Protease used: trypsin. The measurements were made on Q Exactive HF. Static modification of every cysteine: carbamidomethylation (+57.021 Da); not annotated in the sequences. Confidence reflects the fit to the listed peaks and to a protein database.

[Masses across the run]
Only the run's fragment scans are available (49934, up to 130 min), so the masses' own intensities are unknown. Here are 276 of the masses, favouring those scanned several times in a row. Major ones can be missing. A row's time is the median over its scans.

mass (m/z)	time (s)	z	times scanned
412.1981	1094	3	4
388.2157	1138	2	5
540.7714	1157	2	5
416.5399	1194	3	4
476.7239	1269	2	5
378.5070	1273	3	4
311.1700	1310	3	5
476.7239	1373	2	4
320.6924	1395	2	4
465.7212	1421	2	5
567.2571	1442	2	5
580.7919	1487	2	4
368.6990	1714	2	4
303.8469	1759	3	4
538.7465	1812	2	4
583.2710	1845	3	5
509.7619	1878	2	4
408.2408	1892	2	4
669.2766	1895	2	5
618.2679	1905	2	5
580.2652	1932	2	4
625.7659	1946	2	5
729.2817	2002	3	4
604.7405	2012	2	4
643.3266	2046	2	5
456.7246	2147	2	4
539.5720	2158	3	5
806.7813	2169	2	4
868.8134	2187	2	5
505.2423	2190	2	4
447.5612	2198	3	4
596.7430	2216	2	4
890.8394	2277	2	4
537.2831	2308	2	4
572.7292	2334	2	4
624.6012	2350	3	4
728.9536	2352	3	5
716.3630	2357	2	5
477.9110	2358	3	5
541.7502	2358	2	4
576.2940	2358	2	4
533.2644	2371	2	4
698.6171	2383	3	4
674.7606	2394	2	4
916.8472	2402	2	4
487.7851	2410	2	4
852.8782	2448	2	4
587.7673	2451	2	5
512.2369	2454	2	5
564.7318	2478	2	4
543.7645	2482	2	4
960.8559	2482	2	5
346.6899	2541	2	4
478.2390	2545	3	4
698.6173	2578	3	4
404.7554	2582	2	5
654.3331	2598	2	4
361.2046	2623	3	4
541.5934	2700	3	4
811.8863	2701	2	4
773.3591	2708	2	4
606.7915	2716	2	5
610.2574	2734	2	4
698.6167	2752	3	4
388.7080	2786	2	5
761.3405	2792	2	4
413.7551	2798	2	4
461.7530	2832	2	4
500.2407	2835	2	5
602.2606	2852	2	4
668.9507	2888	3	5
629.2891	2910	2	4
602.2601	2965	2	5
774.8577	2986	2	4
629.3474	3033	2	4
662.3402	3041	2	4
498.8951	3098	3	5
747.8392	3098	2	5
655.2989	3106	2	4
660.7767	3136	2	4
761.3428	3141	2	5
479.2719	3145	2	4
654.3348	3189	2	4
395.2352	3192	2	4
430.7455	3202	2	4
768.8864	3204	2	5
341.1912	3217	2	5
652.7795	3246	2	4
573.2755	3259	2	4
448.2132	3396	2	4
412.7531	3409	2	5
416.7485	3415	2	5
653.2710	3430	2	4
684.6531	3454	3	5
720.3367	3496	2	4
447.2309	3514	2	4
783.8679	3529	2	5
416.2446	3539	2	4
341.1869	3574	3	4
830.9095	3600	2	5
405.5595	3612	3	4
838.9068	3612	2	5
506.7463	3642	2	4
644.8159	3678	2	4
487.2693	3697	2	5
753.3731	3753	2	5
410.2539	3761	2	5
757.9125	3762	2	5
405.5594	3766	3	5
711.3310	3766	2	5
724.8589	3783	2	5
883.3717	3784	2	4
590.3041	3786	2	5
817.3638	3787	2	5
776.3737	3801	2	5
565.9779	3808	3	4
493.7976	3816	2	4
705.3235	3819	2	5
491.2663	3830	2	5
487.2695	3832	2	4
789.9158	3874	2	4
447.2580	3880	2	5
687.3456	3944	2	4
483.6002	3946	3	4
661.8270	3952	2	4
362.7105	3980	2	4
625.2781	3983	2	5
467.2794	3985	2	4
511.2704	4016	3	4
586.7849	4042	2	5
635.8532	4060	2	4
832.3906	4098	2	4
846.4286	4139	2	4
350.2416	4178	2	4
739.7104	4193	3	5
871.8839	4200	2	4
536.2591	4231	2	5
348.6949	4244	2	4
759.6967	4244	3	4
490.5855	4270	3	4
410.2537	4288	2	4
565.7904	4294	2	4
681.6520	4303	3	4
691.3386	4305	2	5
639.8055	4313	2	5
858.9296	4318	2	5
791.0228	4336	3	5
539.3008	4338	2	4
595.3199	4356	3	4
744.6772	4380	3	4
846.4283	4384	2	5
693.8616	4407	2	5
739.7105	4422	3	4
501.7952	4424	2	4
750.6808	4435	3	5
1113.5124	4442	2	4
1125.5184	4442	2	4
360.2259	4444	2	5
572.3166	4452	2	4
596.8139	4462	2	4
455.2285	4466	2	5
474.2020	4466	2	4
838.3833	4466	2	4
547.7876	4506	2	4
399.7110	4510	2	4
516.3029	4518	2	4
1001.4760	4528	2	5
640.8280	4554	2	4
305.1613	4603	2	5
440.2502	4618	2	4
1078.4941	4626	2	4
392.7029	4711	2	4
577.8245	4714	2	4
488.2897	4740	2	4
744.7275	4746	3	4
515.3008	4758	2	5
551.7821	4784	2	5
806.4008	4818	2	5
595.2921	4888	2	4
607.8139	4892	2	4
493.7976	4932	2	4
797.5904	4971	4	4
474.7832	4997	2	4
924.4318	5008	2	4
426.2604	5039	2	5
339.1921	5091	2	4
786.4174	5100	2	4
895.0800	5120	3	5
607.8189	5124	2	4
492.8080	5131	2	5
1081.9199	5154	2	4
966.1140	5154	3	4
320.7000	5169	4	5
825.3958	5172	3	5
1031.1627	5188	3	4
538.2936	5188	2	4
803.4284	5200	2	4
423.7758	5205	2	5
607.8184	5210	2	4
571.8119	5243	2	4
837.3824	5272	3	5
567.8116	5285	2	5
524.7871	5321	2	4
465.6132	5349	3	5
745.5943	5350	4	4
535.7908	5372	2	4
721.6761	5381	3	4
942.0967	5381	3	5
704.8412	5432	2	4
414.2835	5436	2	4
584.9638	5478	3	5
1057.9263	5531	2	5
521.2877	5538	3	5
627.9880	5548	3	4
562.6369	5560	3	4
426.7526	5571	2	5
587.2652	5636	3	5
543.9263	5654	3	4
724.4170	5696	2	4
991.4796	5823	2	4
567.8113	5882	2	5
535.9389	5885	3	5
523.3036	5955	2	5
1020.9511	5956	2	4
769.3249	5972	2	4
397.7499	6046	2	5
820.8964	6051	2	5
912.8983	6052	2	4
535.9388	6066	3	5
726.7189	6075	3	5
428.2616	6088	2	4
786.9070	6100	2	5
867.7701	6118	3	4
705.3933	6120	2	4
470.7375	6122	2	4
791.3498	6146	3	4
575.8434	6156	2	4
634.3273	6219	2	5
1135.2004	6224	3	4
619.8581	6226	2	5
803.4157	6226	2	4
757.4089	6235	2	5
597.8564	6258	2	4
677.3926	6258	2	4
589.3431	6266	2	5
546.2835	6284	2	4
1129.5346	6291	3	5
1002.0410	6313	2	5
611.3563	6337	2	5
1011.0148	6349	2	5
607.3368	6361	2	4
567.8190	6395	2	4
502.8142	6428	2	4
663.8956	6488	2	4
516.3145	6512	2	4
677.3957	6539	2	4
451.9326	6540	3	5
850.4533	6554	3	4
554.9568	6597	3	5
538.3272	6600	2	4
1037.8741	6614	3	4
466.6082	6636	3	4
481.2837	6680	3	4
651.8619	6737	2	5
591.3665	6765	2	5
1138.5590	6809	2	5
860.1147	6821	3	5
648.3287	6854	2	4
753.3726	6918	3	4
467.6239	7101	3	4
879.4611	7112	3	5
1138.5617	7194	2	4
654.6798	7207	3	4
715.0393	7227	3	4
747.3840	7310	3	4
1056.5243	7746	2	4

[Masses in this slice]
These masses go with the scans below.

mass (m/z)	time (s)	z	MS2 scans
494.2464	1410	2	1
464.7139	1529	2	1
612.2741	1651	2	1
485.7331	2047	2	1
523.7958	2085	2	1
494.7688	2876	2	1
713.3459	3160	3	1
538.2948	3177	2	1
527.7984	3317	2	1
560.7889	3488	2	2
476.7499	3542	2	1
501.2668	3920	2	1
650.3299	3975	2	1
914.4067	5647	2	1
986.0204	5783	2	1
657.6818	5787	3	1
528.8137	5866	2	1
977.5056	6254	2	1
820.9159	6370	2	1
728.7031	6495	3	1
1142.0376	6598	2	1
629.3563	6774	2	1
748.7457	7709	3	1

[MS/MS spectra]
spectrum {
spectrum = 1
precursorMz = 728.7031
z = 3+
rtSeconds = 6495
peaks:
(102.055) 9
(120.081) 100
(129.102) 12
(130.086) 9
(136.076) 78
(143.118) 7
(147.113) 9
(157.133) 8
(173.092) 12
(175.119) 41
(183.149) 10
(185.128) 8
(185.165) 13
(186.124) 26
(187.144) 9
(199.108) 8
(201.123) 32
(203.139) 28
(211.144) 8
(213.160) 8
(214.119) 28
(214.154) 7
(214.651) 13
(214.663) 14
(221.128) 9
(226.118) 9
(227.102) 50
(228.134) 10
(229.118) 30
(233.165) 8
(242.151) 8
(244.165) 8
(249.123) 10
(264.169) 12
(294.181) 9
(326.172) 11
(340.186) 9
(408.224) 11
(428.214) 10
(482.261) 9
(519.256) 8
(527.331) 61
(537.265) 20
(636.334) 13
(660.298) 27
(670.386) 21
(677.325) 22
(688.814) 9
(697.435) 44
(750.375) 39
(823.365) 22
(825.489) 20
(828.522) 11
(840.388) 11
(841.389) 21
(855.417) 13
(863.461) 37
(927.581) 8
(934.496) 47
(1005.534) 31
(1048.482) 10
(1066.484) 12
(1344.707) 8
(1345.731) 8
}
Candidates:
#1 QITGNYYPELAALNVENFK	almost certain, 99%
Ions assigned:
y1 +K: 147.113
y2 +F: 294.181
y3 +N: 408.224
y4 +E: 537.265
y5 +V: 636.334
y6 +N: 750.375
y7 +L: 863.461
y8 +A: 934.496
y9 +A: 1005.534
y12 +PEL: 1344.707
b2 +QI: 242.151
b6: 677.325
b7 +Y: 840.388
b9 +PE: 1066.484
y1-H2O: 129.102
y1-NH3: 130.086
y4-H2O: 519.256
b3-NH3: 326.172
b6-NH3: 660.298
b7-NH3: 823.365
a2: 214.154
internal LA-CO: 157.133
internal LA: 185.128
internal NV-CO: 186.124
internal PE-CO: 199.108
internal VE-CO: 201.123
internal NV: 214.119
internal PE: 227.102
internal LN: 228.134
internal VE: 229.118
internal PEL: 340.186
internal PELAA: 482.261
Imm-E: 102.055
Imm-F: 120.081
Imm-Y: 136.076

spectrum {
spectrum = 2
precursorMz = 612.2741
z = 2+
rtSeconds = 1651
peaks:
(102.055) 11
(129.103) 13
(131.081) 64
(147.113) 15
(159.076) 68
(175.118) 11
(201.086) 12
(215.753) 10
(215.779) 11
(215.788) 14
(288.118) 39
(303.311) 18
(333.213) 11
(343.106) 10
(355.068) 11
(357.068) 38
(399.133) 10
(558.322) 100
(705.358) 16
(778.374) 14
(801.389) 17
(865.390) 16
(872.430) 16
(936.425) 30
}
Candidates: no confident match

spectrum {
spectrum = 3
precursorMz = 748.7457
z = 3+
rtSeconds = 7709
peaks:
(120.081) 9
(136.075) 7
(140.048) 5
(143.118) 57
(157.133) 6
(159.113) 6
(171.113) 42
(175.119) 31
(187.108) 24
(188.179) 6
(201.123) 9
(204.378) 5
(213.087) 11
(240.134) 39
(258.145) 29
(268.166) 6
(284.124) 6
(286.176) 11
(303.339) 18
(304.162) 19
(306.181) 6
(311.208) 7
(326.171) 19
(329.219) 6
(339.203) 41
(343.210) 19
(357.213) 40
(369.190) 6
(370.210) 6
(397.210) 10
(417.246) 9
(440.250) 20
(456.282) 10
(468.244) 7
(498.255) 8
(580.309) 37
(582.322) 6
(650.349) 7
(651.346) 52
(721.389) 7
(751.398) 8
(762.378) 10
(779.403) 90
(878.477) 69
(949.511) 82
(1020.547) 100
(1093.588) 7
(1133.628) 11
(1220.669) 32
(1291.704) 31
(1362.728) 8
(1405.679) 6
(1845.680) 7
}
Candidates:
#1 AVSVVTPDLAASLAAVQAYLER	almost certain, 99%
Ions assigned:
y1 +R: 175.119
y2 +E: 304.162
y3 +L: 417.246
y4 +Y: 580.309
y5 +A: 651.346
y6 +Q: 779.403
y7 +V: 878.477
y8 +A: 949.511
y9 +A: 1020.547
y10 +L: 1133.628
y11 +S: 1220.669
y12 +A: 1291.704
y13 +A: 1362.728
b2 +AV: 171.113
b3 +S: 258.145
b4 +V: 357.213
b5 +V: 456.282
y6-NH3: 762.378
b3-H2O: 240.134
b4-H2O: 339.203
b8-H2O: 751.398
b12-H2O: 1093.588
a2: 143.118
a4: 329.219
internal VS-CO: 159.113
internal VS: 187.108
internal VT: 201.123
internal PD: 213.087
internal VSV-H2O: 268.166
internal VSV: 286.176
internal PDL: 326.171
internal AAVQ: 370.210
internal PDLA: 397.210
internal PDLAA: 468.244
Imm-Y: 136.075

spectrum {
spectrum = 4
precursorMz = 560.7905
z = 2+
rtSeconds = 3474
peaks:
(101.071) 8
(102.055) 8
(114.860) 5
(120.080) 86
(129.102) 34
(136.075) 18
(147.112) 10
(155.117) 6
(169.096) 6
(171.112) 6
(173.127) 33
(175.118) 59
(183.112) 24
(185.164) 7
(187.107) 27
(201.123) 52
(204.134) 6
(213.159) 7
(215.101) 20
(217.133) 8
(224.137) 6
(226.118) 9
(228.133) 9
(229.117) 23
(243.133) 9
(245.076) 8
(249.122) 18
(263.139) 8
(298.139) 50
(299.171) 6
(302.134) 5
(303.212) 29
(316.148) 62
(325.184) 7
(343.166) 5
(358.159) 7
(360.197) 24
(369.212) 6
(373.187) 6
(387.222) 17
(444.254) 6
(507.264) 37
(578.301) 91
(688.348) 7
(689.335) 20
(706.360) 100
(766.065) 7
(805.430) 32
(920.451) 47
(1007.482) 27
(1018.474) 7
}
Candidates:
#1 LSDVQAFANR	almost certain, 99%
Ions assigned:
y1 +R: 175.118
y3 +AN: 360.197
y4 +F: 507.264
y5 +A: 578.301
y6 +Q: 706.360
y7 +V: 805.430
y8 +D: 920.451
y9 +S: 1007.482
b2 +LS: 201.123
b3 +D: 316.148
y3-NH3: 343.166
y6-NH3: 689.335
b2-H2O: 183.112
b3-H2O: 298.139
a2: 173.127
internal DV-CO: 187.107
internal DV: 215.101
internal VQ: 228.133
internal VQA: 299.171
internal SDV: 302.134
Imm-Q: 101.071
Imm-F: 120.080

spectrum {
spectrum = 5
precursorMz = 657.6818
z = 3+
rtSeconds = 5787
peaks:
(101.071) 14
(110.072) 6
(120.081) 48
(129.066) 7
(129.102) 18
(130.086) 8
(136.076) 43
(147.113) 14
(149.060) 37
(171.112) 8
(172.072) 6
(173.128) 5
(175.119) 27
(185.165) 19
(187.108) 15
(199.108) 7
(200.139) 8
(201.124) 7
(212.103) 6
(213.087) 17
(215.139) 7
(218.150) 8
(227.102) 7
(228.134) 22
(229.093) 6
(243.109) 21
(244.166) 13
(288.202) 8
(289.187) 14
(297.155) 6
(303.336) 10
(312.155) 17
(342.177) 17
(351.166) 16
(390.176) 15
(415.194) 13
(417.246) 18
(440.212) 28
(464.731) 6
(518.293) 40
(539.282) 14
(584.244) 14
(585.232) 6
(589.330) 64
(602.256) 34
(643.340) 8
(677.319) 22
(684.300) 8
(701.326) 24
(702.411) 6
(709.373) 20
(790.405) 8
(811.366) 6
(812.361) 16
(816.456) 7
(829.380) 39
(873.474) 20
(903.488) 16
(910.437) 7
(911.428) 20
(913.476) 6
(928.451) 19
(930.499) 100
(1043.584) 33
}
Candidates:
#1 QNFPDVQVIGGNIATGAAAK	almost certain, 99%
Ions assigned:
y1 +K: 147.113
y2 +A: 218.150
y3 +A: 289.187
y5 +GA: 417.246
y6 +T: 518.293
y7 +A: 589.330
y8 +I: 702.411
y9 +N: 816.456
y10 +G: 873.474
y11 +G: 930.499
y12 +I: 1043.584
b2 +QN: 243.109
b3 +F: 390.176
b5 +PD: 602.256
b6 +V: 701.326
b7 +Q: 829.380
b8 +V: 928.451
y1-H2O: 129.102
y1-NH3: 130.086
y2-H2O: 200.139
y2-NH3: 201.124
y11-NH3: 913.476
b5-H2O: 584.244
b5-NH3: 585.232
b6-NH3: 684.300
b7-H2O: 811.366
b7-NH3: 812.361
b8-H2O: 910.437
b8-NH3: 911.428
a1: 101.071
internal GA: 129.066
internal IG: 171.112
internal GN: 172.072
internal PD: 213.087
internal VQ: 228.134
internal GGN: 229.093
internal PDV: 312.155
internal IGGN: 342.177
internal PDVQ: 440.212
internal PDVQV: 539.282
Imm-F: 120.081

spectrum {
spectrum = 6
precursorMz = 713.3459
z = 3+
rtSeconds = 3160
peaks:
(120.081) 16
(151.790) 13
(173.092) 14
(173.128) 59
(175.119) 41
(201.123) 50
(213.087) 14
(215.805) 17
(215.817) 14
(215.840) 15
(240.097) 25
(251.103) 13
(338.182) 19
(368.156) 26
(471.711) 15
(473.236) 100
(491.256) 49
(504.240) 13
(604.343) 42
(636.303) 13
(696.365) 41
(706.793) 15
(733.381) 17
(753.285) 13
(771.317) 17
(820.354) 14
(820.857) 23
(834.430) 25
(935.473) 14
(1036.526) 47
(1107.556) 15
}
Candidates:
#1 Q(+0.98)QQATATETAATTTEIGATSR	about even, 45%
#2 QQ(+0.98)QATATETAATTTEIGATSR	less likely, 20%
#3 QQQ(+0.98)ATATETAATTTEIGATSR	less likely, 20%
Ions assigned for the first candidate:
y1 +R: 175.119
y5: 491.256
y6 +I: 604.343
y7 +E: 733.381
y8 +T: 834.430
y9 +T: 935.473
y10 +T: 1036.526
y11 +A: 1107.556
b2-H2O: 240.097
b3-H2O: 368.156

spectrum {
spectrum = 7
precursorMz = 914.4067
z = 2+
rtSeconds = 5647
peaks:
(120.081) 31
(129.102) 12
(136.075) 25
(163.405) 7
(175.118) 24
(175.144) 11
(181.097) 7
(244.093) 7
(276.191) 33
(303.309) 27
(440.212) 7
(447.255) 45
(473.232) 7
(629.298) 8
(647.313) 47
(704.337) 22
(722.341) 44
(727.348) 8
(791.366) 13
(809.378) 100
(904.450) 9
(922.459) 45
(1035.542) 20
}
Candidates: no reliable match

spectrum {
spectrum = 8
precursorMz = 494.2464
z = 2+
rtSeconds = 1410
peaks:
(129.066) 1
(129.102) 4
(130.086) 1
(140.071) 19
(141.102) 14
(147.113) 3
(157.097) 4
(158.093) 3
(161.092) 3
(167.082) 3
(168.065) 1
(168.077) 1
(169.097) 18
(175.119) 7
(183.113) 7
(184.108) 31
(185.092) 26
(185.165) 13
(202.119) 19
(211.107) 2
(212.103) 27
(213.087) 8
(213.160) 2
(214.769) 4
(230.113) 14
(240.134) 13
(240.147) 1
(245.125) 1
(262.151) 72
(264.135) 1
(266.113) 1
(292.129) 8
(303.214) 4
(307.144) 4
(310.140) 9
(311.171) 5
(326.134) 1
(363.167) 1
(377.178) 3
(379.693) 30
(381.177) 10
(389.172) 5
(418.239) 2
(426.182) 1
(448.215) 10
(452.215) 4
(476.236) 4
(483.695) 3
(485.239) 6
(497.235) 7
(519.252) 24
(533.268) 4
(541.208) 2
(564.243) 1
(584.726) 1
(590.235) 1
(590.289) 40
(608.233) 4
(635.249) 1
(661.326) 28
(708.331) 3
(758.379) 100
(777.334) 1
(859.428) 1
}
Candidates:
#1 QTPAAAADSR	almost certain, 99%
Ions assigned:
y1 +R: 175.119
y2 +S: 262.151
y3 +D: 377.178
y4 +A: 448.215
y5 +A: 519.252
y6 +A: 590.289
y7 +A: 661.326
y8 +P: 758.379
y8++: 379.693
y9 +T: 859.428
b2 +QT: 230.113
y1-NH3: 158.093
y2-NH3: 245.125
b2-H2O: 212.103
b2-NH3: 213.087
b3-NH3: 310.140
b4-NH3: 381.177
b5-NH3: 452.215
b8-H2O: 708.331
a2: 202.119
precursor-H2O++: 485.239
internal PA-CO: 141.102
internal PA: 169.097
internal PAA: 240.134
internal PAAA: 311.171
internal PAAAAD: 497.235

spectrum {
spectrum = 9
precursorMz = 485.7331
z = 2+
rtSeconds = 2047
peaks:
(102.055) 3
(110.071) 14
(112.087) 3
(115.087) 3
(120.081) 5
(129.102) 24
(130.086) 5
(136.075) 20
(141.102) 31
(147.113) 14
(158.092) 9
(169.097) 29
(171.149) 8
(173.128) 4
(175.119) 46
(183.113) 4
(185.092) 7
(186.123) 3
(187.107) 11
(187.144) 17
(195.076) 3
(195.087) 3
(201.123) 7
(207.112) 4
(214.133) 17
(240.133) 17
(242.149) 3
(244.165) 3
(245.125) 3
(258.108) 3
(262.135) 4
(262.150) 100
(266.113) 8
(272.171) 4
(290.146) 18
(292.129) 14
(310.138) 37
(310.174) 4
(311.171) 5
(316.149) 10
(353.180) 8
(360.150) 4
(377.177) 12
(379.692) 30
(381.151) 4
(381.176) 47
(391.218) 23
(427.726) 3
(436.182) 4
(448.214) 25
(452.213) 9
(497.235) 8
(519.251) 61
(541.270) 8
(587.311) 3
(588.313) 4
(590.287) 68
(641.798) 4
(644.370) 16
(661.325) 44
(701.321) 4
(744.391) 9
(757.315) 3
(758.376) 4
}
Against scan 8, this peptide measures about 17.03 Da lighter. Shared peaks include scan 8's y2, y3, y4, y5, y6, y7, y8 and y8++.
Candidates:
#1 (-17.03)-QTPAAAADSR	almost certain, 99%
Ions assigned:
y1 +R: 175.119
y2 +S: 262.150
y3 +D: 377.177
y4 +A: 448.214
y5 +A: 519.251
y6 +A: 590.287
y7 +A: 661.325
y8 +P: 758.376
y8++: 379.692
b3 +(-17.03)-QTP: 310.138
b4 +A: 381.176
b5 +A: 452.213
y1-NH3: 158.092
y2-NH3: 245.125
y3-NH3: 360.150
b2-H2O: 195.076
b3-H2O: 292.129
a2: 185.092
a4: 353.180
internal PA-CO: 141.102
internal PA: 169.097
internal PAA: 240.133
internal AAD: 258.108
internal PAAA: 311.171
internal PAAAAD: 497.235
Imm-R-NH3: 112.087

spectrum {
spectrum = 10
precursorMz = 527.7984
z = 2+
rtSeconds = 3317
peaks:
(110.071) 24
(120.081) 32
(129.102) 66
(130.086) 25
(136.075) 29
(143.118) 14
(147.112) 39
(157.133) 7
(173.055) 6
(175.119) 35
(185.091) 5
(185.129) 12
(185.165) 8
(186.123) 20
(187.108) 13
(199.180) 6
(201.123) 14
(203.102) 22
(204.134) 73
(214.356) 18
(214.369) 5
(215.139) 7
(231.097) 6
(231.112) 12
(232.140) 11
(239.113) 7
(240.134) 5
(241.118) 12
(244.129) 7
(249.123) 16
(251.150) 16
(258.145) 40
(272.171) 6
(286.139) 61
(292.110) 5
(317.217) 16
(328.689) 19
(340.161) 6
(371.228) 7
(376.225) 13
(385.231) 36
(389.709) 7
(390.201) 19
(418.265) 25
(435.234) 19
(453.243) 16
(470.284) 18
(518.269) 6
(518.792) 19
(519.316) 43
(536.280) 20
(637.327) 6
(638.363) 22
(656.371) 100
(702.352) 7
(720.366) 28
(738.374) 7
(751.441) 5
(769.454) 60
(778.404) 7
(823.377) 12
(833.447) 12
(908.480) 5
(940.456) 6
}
Candidates:
#1 N(+0.98)GIIHTTIGK	almost certain, 99%
Ions assigned:
y1 +K: 147.112
y2 +G: 204.134
y3 +I: 317.217
y4 +T: 418.265
y5 +T: 519.316
y6 +H: 656.371
y6++: 328.689
y7 +I: 769.454
y7++: 385.231
y9++ +GI: 470.284
b2 +N(+0.98)G: 173.055
b3 +I: 286.139
b5 +IH: 536.280
b6 +T: 637.327
b7 +T: 738.374
b9 +IG: 908.480
y1-H2O: 129.102
y1-NH3: 130.086
y2-H2O: 186.123
y2-NH3: 187.108
y6-H2O: 638.363
y7-H2O: 751.441
y7-H2O++: 376.225
b5-H2O: 518.269
b7-H2O: 720.366
b8-H2O: 833.447
a3: 258.145
precursor-H2O++: 518.792
internal TT-H2O: 185.091
internal TT: 203.102
internal TI: 215.139
internal HT: 239.113
internal IH: 251.150
internal HTT: 340.161
internal IHTT: 453.243
Imm-H: 110.071

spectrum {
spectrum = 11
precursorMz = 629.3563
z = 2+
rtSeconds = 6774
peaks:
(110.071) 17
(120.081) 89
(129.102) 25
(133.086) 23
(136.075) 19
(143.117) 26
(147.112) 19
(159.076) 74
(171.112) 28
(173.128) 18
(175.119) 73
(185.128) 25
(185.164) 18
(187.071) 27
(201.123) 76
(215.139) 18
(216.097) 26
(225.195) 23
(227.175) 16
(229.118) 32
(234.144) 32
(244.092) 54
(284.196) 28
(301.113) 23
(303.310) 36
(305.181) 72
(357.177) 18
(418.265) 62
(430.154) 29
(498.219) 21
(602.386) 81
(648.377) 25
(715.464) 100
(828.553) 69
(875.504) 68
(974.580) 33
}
Candidates:
#1 EANDLLAILASK	almost certain, 99%
Ions assigned:
y1 +K: 147.112
y2 +S: 234.144
y3 +A: 305.181
y4 +L: 418.265
y6 +AI: 602.386
y7 +L: 715.464
y8 +L: 828.553
b4: 430.154
y1-H2O: 129.102
internal AND: 301.113
Looks chimeric with: AVLVNIFGGIVR [z=2] - b2 171.112, y1 175.119, b3 284.196, y6 648.377, y8 875.504, y9 974.580

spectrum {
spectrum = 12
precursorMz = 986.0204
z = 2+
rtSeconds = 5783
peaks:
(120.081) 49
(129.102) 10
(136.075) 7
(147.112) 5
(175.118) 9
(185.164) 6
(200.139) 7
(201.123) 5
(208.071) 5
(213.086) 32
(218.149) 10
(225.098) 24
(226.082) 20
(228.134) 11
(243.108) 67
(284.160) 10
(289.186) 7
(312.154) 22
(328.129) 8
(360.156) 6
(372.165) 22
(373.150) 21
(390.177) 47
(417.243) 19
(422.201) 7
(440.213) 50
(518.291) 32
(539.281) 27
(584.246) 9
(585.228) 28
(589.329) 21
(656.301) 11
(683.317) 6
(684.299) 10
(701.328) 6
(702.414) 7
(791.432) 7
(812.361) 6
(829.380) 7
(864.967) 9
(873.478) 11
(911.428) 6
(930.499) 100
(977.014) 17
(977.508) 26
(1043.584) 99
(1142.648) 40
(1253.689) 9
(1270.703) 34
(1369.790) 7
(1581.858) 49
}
Same neutral mass as scan 5, in a different charge state and at about the same time. The peaks in common include that scan's y3, y5, y6, y7, y8, y10, y11 and y12.
Candidates:
#1 QNFPDVQVIGGNIATGAAAK	almost certain, 99%
Ions assigned:
y1 +K: 147.112
y2 +A: 218.149
y3 +A: 289.186
y5 +GA: 417.243
y6 +T: 518.291
y7 +A: 589.329
y8 +I: 702.414
y10 +GN: 873.478
y11 +G: 930.499
y12 +I: 1043.584
y13 +V: 1142.648
y14 +Q: 1270.703
y17 +PDV: 1581.858
y17++: 791.432
y18++ +F: 864.967
b2 +QN: 243.108
b3 +F: 390.177
b6 +PDV: 701.328
b7 +Q: 829.380
y1-H2O: 129.102
y2-H2O: 200.139
y2-NH3: 201.123
y14-NH3: 1253.689
b2-H2O: 225.098
b2-NH3: 226.082
b3-H2O: 372.165
b3-NH3: 373.150
b5-H2O: 584.246
b5-NH3: 585.228
b6-H2O: 683.317
b6-NH3: 684.299
b7-NH3: 812.361
b8-NH3: 911.428
precursor-H2O++: 977.014
precursor-NH3++: 977.508
internal PD: 213.086
internal VQ: 228.134
internal PDV: 312.154
internal FPD: 360.156
internal PDVQ: 440.213
internal PDVQV: 539.281
Imm-F: 120.081

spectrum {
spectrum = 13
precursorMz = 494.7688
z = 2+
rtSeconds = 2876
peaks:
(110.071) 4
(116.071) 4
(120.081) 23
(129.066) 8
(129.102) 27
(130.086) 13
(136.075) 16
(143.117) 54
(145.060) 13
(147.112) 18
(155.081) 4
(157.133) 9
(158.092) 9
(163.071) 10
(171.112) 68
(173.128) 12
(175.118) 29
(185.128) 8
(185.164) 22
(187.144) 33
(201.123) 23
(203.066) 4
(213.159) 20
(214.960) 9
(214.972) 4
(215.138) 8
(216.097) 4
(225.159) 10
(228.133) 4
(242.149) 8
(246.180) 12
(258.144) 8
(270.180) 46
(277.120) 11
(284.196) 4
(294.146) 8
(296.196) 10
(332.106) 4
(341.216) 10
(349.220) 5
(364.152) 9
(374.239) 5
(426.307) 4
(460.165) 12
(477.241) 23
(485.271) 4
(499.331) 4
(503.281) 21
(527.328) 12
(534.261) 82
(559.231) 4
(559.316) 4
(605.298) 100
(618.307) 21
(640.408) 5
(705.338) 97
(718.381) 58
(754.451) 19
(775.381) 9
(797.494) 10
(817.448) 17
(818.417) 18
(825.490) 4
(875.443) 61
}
Candidates:
#1 LGISDEQVK	almost certain, 99%
Ions assigned:
y1 +K: 147.112
y2 +V: 246.180
y3 +Q: 374.239
y4 +E: 503.281
y5 +D: 618.307
y6 +S: 705.338
y7 +I: 818.417
y8 +G: 875.443
b2 +LG: 171.112
b3 +I: 284.196
y1-H2O: 129.102
y1-NH3: 130.086
y4-H2O: 485.271
a2: 143.117
internal GIS: 258.144
internal SDE: 332.106
internal SDEQ: 460.165

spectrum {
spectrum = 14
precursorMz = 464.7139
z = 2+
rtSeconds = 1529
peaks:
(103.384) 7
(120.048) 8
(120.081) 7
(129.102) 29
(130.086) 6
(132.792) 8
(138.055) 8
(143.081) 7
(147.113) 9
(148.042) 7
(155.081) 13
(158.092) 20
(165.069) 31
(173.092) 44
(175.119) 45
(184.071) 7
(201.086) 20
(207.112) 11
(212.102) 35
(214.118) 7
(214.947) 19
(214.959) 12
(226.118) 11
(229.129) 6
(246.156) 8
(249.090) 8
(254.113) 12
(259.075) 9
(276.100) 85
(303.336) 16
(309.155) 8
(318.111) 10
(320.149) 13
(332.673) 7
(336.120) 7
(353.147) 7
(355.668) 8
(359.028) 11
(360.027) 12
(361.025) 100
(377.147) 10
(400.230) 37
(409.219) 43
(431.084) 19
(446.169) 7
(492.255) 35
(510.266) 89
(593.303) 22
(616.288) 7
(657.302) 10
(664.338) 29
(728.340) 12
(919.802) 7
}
Candidates:
#1 EAAM(+15.99)TYAR	almost certain, 99%
Ions assigned:
y1 +R: 175.119
y2 +A: 246.156
y3 +Y: 409.219
y4 +T: 510.266
y5 +M(+15.99): 657.302
y6 +A: 728.340
b2 +EA: 201.086
y1-NH3: 158.092
y2-NH3: 229.129
y4-H2O: 492.255
y5-CH4SO: 593.303
y5-H2O++: 320.149
y6-CH4SO: 664.338
y6-H2O++: 355.668
b3-H2O: 254.113
a2: 173.092

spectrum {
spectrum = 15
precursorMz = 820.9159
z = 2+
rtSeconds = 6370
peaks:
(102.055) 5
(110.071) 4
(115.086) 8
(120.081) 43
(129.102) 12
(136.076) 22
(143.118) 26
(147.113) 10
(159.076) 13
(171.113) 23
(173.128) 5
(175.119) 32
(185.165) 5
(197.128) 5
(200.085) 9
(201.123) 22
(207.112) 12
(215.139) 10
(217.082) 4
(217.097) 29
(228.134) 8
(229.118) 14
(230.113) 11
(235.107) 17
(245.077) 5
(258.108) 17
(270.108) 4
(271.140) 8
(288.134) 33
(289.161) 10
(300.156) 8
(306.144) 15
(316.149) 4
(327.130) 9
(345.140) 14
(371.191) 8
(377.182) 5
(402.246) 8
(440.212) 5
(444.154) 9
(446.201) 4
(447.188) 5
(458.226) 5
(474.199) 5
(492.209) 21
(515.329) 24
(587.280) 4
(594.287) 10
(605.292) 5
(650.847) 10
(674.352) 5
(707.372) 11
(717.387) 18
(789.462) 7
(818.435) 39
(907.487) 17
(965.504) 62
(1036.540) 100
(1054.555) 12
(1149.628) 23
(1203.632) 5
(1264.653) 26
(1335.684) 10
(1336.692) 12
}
Candidates:
#1 FSAADIAFTSDLINR	almost certain, 99%
Ions assigned:
y1 +R: 175.119
y2 +N: 289.161
y3 +I: 402.246
y4 +L: 515.329
y6 +SD: 717.387
y7 +T: 818.435
y8 +F: 965.504
y9 +A: 1036.540
y10 +I: 1149.628
y11 +D: 1264.653
y12 +A: 1335.684
b2 +FS: 235.107
b3 +A: 306.144
b4 +A: 377.182
b5 +D: 492.209
b6 +I: 605.292
b2-H2O: 217.097
b3-H2O: 288.134
b5-H2O: 474.199
b6-H2O: 587.280
a2: 207.112
internal SA: 159.076
internal DI-CO: 201.123
internal IN: 228.134
internal DI: 229.118
internal SAA: 230.113
internal AAD: 258.108
internal ADI: 300.156
internal SDL: 316.149
internal SAAD: 345.140
internal AADI: 371.191
Imm-F: 120.081
y12 iso1: 1336.692

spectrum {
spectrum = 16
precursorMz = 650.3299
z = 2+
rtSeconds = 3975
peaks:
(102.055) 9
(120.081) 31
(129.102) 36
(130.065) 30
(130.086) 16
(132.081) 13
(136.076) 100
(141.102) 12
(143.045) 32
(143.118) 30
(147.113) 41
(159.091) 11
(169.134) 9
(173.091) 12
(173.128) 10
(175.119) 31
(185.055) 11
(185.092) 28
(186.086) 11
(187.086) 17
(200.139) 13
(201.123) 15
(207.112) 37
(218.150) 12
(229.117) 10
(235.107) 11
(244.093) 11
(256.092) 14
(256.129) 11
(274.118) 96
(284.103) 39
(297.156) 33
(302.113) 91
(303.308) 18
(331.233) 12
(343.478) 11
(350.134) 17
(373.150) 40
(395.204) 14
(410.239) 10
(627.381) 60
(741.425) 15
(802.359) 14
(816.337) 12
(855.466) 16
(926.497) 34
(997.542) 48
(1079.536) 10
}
Candidates:
#1 DWAANNPAQLAK with an M+1 precursor	almost certain, 99%
Ions assigned:
y1 +K: 147.113
y2 +A: 218.150
y3 +L: 331.233
y6 +PAQ: 627.381
y7 +N: 741.425
y8 +N: 855.466
y9 +A: 926.497
y10 +A: 997.542
b2 +DW: 302.113
b3 +A: 373.150
y1-H2O: 129.102
y1-NH3: 130.086
y2-H2O: 200.139
y2-NH3: 201.123
b2-H2O: 284.103
a2: 274.118
internal AN: 186.086
internal PAQ: 297.156
internal PAQL: 410.239
Imm-W: 159.091

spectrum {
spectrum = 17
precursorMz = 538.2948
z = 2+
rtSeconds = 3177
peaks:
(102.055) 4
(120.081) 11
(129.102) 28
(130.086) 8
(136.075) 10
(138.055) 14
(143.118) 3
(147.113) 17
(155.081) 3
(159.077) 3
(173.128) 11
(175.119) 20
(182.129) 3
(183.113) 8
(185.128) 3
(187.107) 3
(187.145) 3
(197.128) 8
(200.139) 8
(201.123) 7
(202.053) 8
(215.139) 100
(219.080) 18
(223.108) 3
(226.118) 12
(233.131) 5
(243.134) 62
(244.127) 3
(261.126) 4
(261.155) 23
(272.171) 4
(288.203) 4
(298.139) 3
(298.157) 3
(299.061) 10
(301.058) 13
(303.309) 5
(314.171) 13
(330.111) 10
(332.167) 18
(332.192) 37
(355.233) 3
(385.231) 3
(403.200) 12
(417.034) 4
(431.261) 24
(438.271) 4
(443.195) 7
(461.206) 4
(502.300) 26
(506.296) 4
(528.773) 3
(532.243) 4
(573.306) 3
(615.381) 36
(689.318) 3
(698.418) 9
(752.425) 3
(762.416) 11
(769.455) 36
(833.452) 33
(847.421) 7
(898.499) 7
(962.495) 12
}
Candidates:
#1 LEAM(+15.99)LAVANK	almost certain, 99%
Ions assigned:
y1 +K: 147.113
y2 +N: 261.155
y3 +A: 332.192
y4 +V: 431.261
y5 +A: 502.300
y6 +L: 615.381
y7 +M(+15.99): 762.416
y8 +A: 833.452
y9 +E: 962.495
b2 +LE: 243.134
b3 +A: 314.171
b4 +M(+15.99): 461.206
y1-H2O: 129.102
y1-NH3: 130.086
y2-NH3: 244.127
y7-CH4SO: 698.418
y8-CH4SO: 769.455
y9-CH4SO: 898.499
b4-H2O: 443.195
a2: 215.139
precursor-CH4SO++: 506.296
internal LA: 185.128
internal AM(+15.99): 219.080
internal M(+15.99)L-CO: 233.131
internal M(+15.99)L: 261.126
internal LAVA: 355.233
internal AM(+15.99)LA: 403.200
Imm-E: 102.055

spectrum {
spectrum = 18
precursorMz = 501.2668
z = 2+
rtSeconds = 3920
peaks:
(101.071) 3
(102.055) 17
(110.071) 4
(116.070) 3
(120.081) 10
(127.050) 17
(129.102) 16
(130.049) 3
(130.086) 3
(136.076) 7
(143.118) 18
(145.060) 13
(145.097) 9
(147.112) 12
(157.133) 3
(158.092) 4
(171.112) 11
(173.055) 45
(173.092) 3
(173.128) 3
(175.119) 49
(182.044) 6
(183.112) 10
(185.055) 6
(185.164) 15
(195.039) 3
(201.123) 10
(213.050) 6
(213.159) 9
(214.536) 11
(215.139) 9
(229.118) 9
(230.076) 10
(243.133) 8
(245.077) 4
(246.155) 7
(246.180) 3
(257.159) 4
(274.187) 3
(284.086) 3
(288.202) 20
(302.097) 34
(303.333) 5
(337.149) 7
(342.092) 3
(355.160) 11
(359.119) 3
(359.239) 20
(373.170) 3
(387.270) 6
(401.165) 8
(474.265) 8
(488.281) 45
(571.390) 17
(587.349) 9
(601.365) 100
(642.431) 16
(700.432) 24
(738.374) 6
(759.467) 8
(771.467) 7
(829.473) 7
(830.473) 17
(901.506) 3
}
Candidates:
#1 GDEVIELAR	almost certain, 99%
Ions assigned:
y1 +R: 175.119
y2 +A: 246.155
y3 +L: 359.239
y4 +E: 488.281
y5 +I: 601.365
y6 +V: 700.432
y7 +E: 829.473
b2 +GD: 173.055
b3 +E: 302.097
b4 +V: 401.165
y1-NH3: 158.092
b3-H2O: 284.086
a2: 145.060
a4: 373.170
internal VI-CO: 185.164
internal EV-CO: 201.123
internal VI: 213.159
internal IE-CO: 215.139
internal EV: 229.118
internal IE: 243.133
internal DE: 245.077
Imm-E: 102.055

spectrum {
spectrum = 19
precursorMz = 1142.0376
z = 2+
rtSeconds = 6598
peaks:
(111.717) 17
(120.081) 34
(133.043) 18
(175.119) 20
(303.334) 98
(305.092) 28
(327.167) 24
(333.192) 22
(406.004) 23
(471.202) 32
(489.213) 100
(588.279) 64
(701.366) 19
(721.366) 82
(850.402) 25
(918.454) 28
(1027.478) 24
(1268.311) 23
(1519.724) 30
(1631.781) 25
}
Candidates:
#1 SGCLAVIEEVM(+15.99)LDEPQYWK	highly likely, 90%
Ions assigned:
y2 +WK: 333.192
y5 +PQY: 721.366
y6 +E: 850.402
b3 +SGC: 305.092
b5 +LA: 489.213
b6 +V: 588.279
b7 +I: 701.366
b5-H2O: 471.202
Imm-C(cam): 133.043

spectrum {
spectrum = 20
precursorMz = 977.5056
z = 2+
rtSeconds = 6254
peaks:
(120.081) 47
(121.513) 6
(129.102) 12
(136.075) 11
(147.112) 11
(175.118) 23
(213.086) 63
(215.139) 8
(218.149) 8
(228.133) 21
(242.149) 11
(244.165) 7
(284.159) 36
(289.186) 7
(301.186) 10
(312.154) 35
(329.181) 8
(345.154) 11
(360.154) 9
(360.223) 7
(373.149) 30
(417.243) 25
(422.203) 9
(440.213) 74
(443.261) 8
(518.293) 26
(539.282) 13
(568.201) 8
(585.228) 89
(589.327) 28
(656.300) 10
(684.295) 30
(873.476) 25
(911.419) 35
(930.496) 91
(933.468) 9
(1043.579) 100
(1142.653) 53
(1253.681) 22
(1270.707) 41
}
Relative to scan 5, this peptide measures about 17.03 Da lighter. The peaks in common include scan 5's y2, y3, y5, y6, y7, y10, y11 and y12. Shifted by that mass: that scan's b3 to 373.149, b5 to 585.228, b6 to 684.295, b8 to 911.419.
Candidates:
#1 (-17.03)-QNFPDVQVIGGNIATGAAAK	almost certain, 99%
Ions assigned:
y1 +K: 147.112
y2 +A: 218.149
y3 +A: 289.186
y4 +A: 360.223
y5 +G: 417.243
y6 +T: 518.293
y7 +A: 589.327
y10 +GNI: 873.476
y11 +G: 930.496
y12 +I: 1043.579
y13 +V: 1142.653
y14 +Q: 1270.707
b3 +(-17.03)-QNF: 373.149
b5 +PD: 585.228
b6 +V: 684.295
b8 +QV: 911.419
y1-H2O: 129.102
y14-NH3: 1253.681
b5-NH3: 568.201
a3: 345.154
a6: 656.300
internal PD: 213.086
internal VQ: 228.133
internal PDV: 312.154
internal FPD: 360.154
internal PDVQ: 440.213
internal PDVQV: 539.282
Imm-F: 120.081

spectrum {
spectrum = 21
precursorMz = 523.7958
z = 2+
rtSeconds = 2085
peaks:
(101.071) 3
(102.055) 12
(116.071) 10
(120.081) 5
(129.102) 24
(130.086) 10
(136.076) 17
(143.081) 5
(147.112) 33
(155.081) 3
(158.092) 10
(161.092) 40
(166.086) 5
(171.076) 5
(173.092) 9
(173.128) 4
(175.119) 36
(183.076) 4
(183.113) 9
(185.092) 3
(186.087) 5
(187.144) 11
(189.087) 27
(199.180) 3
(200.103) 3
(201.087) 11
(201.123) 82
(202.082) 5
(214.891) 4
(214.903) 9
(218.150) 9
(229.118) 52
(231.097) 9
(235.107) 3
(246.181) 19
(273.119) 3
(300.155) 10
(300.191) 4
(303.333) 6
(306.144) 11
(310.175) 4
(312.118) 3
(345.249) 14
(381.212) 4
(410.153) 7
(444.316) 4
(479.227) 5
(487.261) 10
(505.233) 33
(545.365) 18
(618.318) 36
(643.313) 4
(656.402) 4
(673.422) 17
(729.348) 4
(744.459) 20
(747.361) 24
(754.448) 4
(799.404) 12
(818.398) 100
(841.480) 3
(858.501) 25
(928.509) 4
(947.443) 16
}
Candidates:
#1 TSNAQTVVVK	almost certain, 99%
Ions assigned:
y1 +K: 147.112
y2 +V: 246.181
y3 +V: 345.249
y4 +V: 444.316
y5 +T: 545.365
y6 +Q: 673.422
y7 +A: 744.459
y8 +N: 858.501
b2 +TS: 189.087
y1-H2O: 129.102
y1-NH3: 130.086
y6-NH3: 656.402
y8-NH3: 841.480
y9-NH3: 928.509
b2-H2O: 171.076
a2: 161.092
internal SNA: 273.119
internal TVV: 300.191
Imm-Q: 101.071
Looks chimeric with: VEAELSNER [z=2] - y1 175.119, b2 229.118, b3 300.155, y4 505.233, y5 618.318, y6 747.361, y7 818.398, y8 947.443

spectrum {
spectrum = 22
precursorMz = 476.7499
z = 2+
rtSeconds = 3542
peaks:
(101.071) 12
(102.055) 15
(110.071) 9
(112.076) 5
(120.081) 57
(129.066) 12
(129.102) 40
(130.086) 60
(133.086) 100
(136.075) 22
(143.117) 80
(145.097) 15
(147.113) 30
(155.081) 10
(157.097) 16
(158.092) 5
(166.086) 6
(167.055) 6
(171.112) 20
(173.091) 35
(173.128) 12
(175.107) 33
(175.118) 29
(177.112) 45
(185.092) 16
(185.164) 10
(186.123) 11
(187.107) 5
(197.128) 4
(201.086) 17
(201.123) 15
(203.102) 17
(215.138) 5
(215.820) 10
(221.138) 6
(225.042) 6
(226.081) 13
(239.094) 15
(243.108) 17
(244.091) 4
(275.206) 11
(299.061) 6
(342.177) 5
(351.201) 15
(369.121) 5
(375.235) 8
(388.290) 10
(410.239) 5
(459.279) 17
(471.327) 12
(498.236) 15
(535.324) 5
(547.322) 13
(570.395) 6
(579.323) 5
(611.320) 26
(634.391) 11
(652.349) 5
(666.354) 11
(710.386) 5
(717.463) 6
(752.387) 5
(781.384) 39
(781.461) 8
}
Candidates:
#1 AGNVIM(+15.99)FGK	almost certain, 99%
Ions assigned:
y1 +K: 147.113
y3 +FG: 351.201
y4 +M(+15.99): 498.236
y5 +I: 611.320
y6 +V: 710.386
b2 +AG: 129.066
b3 +N: 243.108
b4 +V: 342.177
y1-H2O: 129.102
y1-NH3: 130.086
y2-H2O: 186.123
y2-NH3: 187.107
y5-CH4SO: 547.322
b3-NH3: 226.081
a2: 101.071
Imm-F: 120.081
Looks chimeric with: TTAENEFVM(+15.99)LKK [z=3] - b2 203.102, y2 275.206, y3 388.290, y4 535.324, y5 634.391, y6 781.461

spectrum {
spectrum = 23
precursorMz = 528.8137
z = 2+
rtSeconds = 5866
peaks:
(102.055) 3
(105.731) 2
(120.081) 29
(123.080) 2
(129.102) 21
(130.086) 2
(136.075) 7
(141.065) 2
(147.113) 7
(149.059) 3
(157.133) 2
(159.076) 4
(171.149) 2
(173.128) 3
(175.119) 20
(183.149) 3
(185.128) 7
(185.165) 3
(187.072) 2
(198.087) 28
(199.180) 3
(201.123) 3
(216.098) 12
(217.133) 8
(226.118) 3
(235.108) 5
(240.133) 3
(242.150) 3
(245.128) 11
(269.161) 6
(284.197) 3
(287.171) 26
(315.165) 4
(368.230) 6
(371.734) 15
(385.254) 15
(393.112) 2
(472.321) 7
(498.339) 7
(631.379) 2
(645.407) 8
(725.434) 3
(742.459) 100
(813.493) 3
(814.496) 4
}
Candidates:
#1 ASGVPFIPLR	almost certain, 99%
Ions assigned:
y1 +R: 175.119
y3 +PL: 385.254
y4 +I: 498.339
y5 +F: 645.407
y6 +P: 742.459
y6++: 371.734
b2 +AS: 159.076
b3 +G: 216.098
b4 +V: 315.165
y3-NH3: 368.230
y6-NH3: 725.434
b2-H2O: 141.065
b3-H2O: 198.087
a4: 287.171
internal PF-CO: 217.133
internal PF: 245.128
Imm-F: 120.081

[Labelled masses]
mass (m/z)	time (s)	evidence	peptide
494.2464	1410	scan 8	QTPAAAADSR
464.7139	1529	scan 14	EAAM(+15.99)TYAR
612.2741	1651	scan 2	unlabelled
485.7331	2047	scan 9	(-17.03)-QTPAAAADSR
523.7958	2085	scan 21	TSNAQTVVVK
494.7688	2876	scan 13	LGISDEQVK
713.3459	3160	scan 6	Q(+0.98)QQATATETAATTTEIGATSR (uncertain)
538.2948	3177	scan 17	LEAM(+15.99)LAVANK
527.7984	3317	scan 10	N(+0.98)GIIHTTIGK
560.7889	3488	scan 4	LSDVQAFANR
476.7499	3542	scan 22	AGNVIM(+15.99)FGK
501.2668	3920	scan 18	GDEVIELAR
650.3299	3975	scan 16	DWAANNPAQLAK with an M+1 precursor
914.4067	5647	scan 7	unlabelled
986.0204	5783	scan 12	QNFPDVQVIGGNIATGAAAK
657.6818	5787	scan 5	QNFPDVQVIGGNIATGAAAK
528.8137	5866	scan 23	ASGVPFIPLR
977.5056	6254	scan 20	(-17.03)-QNFPDVQVIGGNIATGAAAK
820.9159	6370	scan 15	FSAADIAFTSDLINR
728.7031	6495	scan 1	QITGNYYPELAALNVENFK
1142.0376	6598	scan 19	SGCLAVIEEVM(+15.99)LDEPQYWK
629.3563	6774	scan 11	EANDLLAILASK
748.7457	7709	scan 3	AVSVVTPDLAASLAAVQAYLER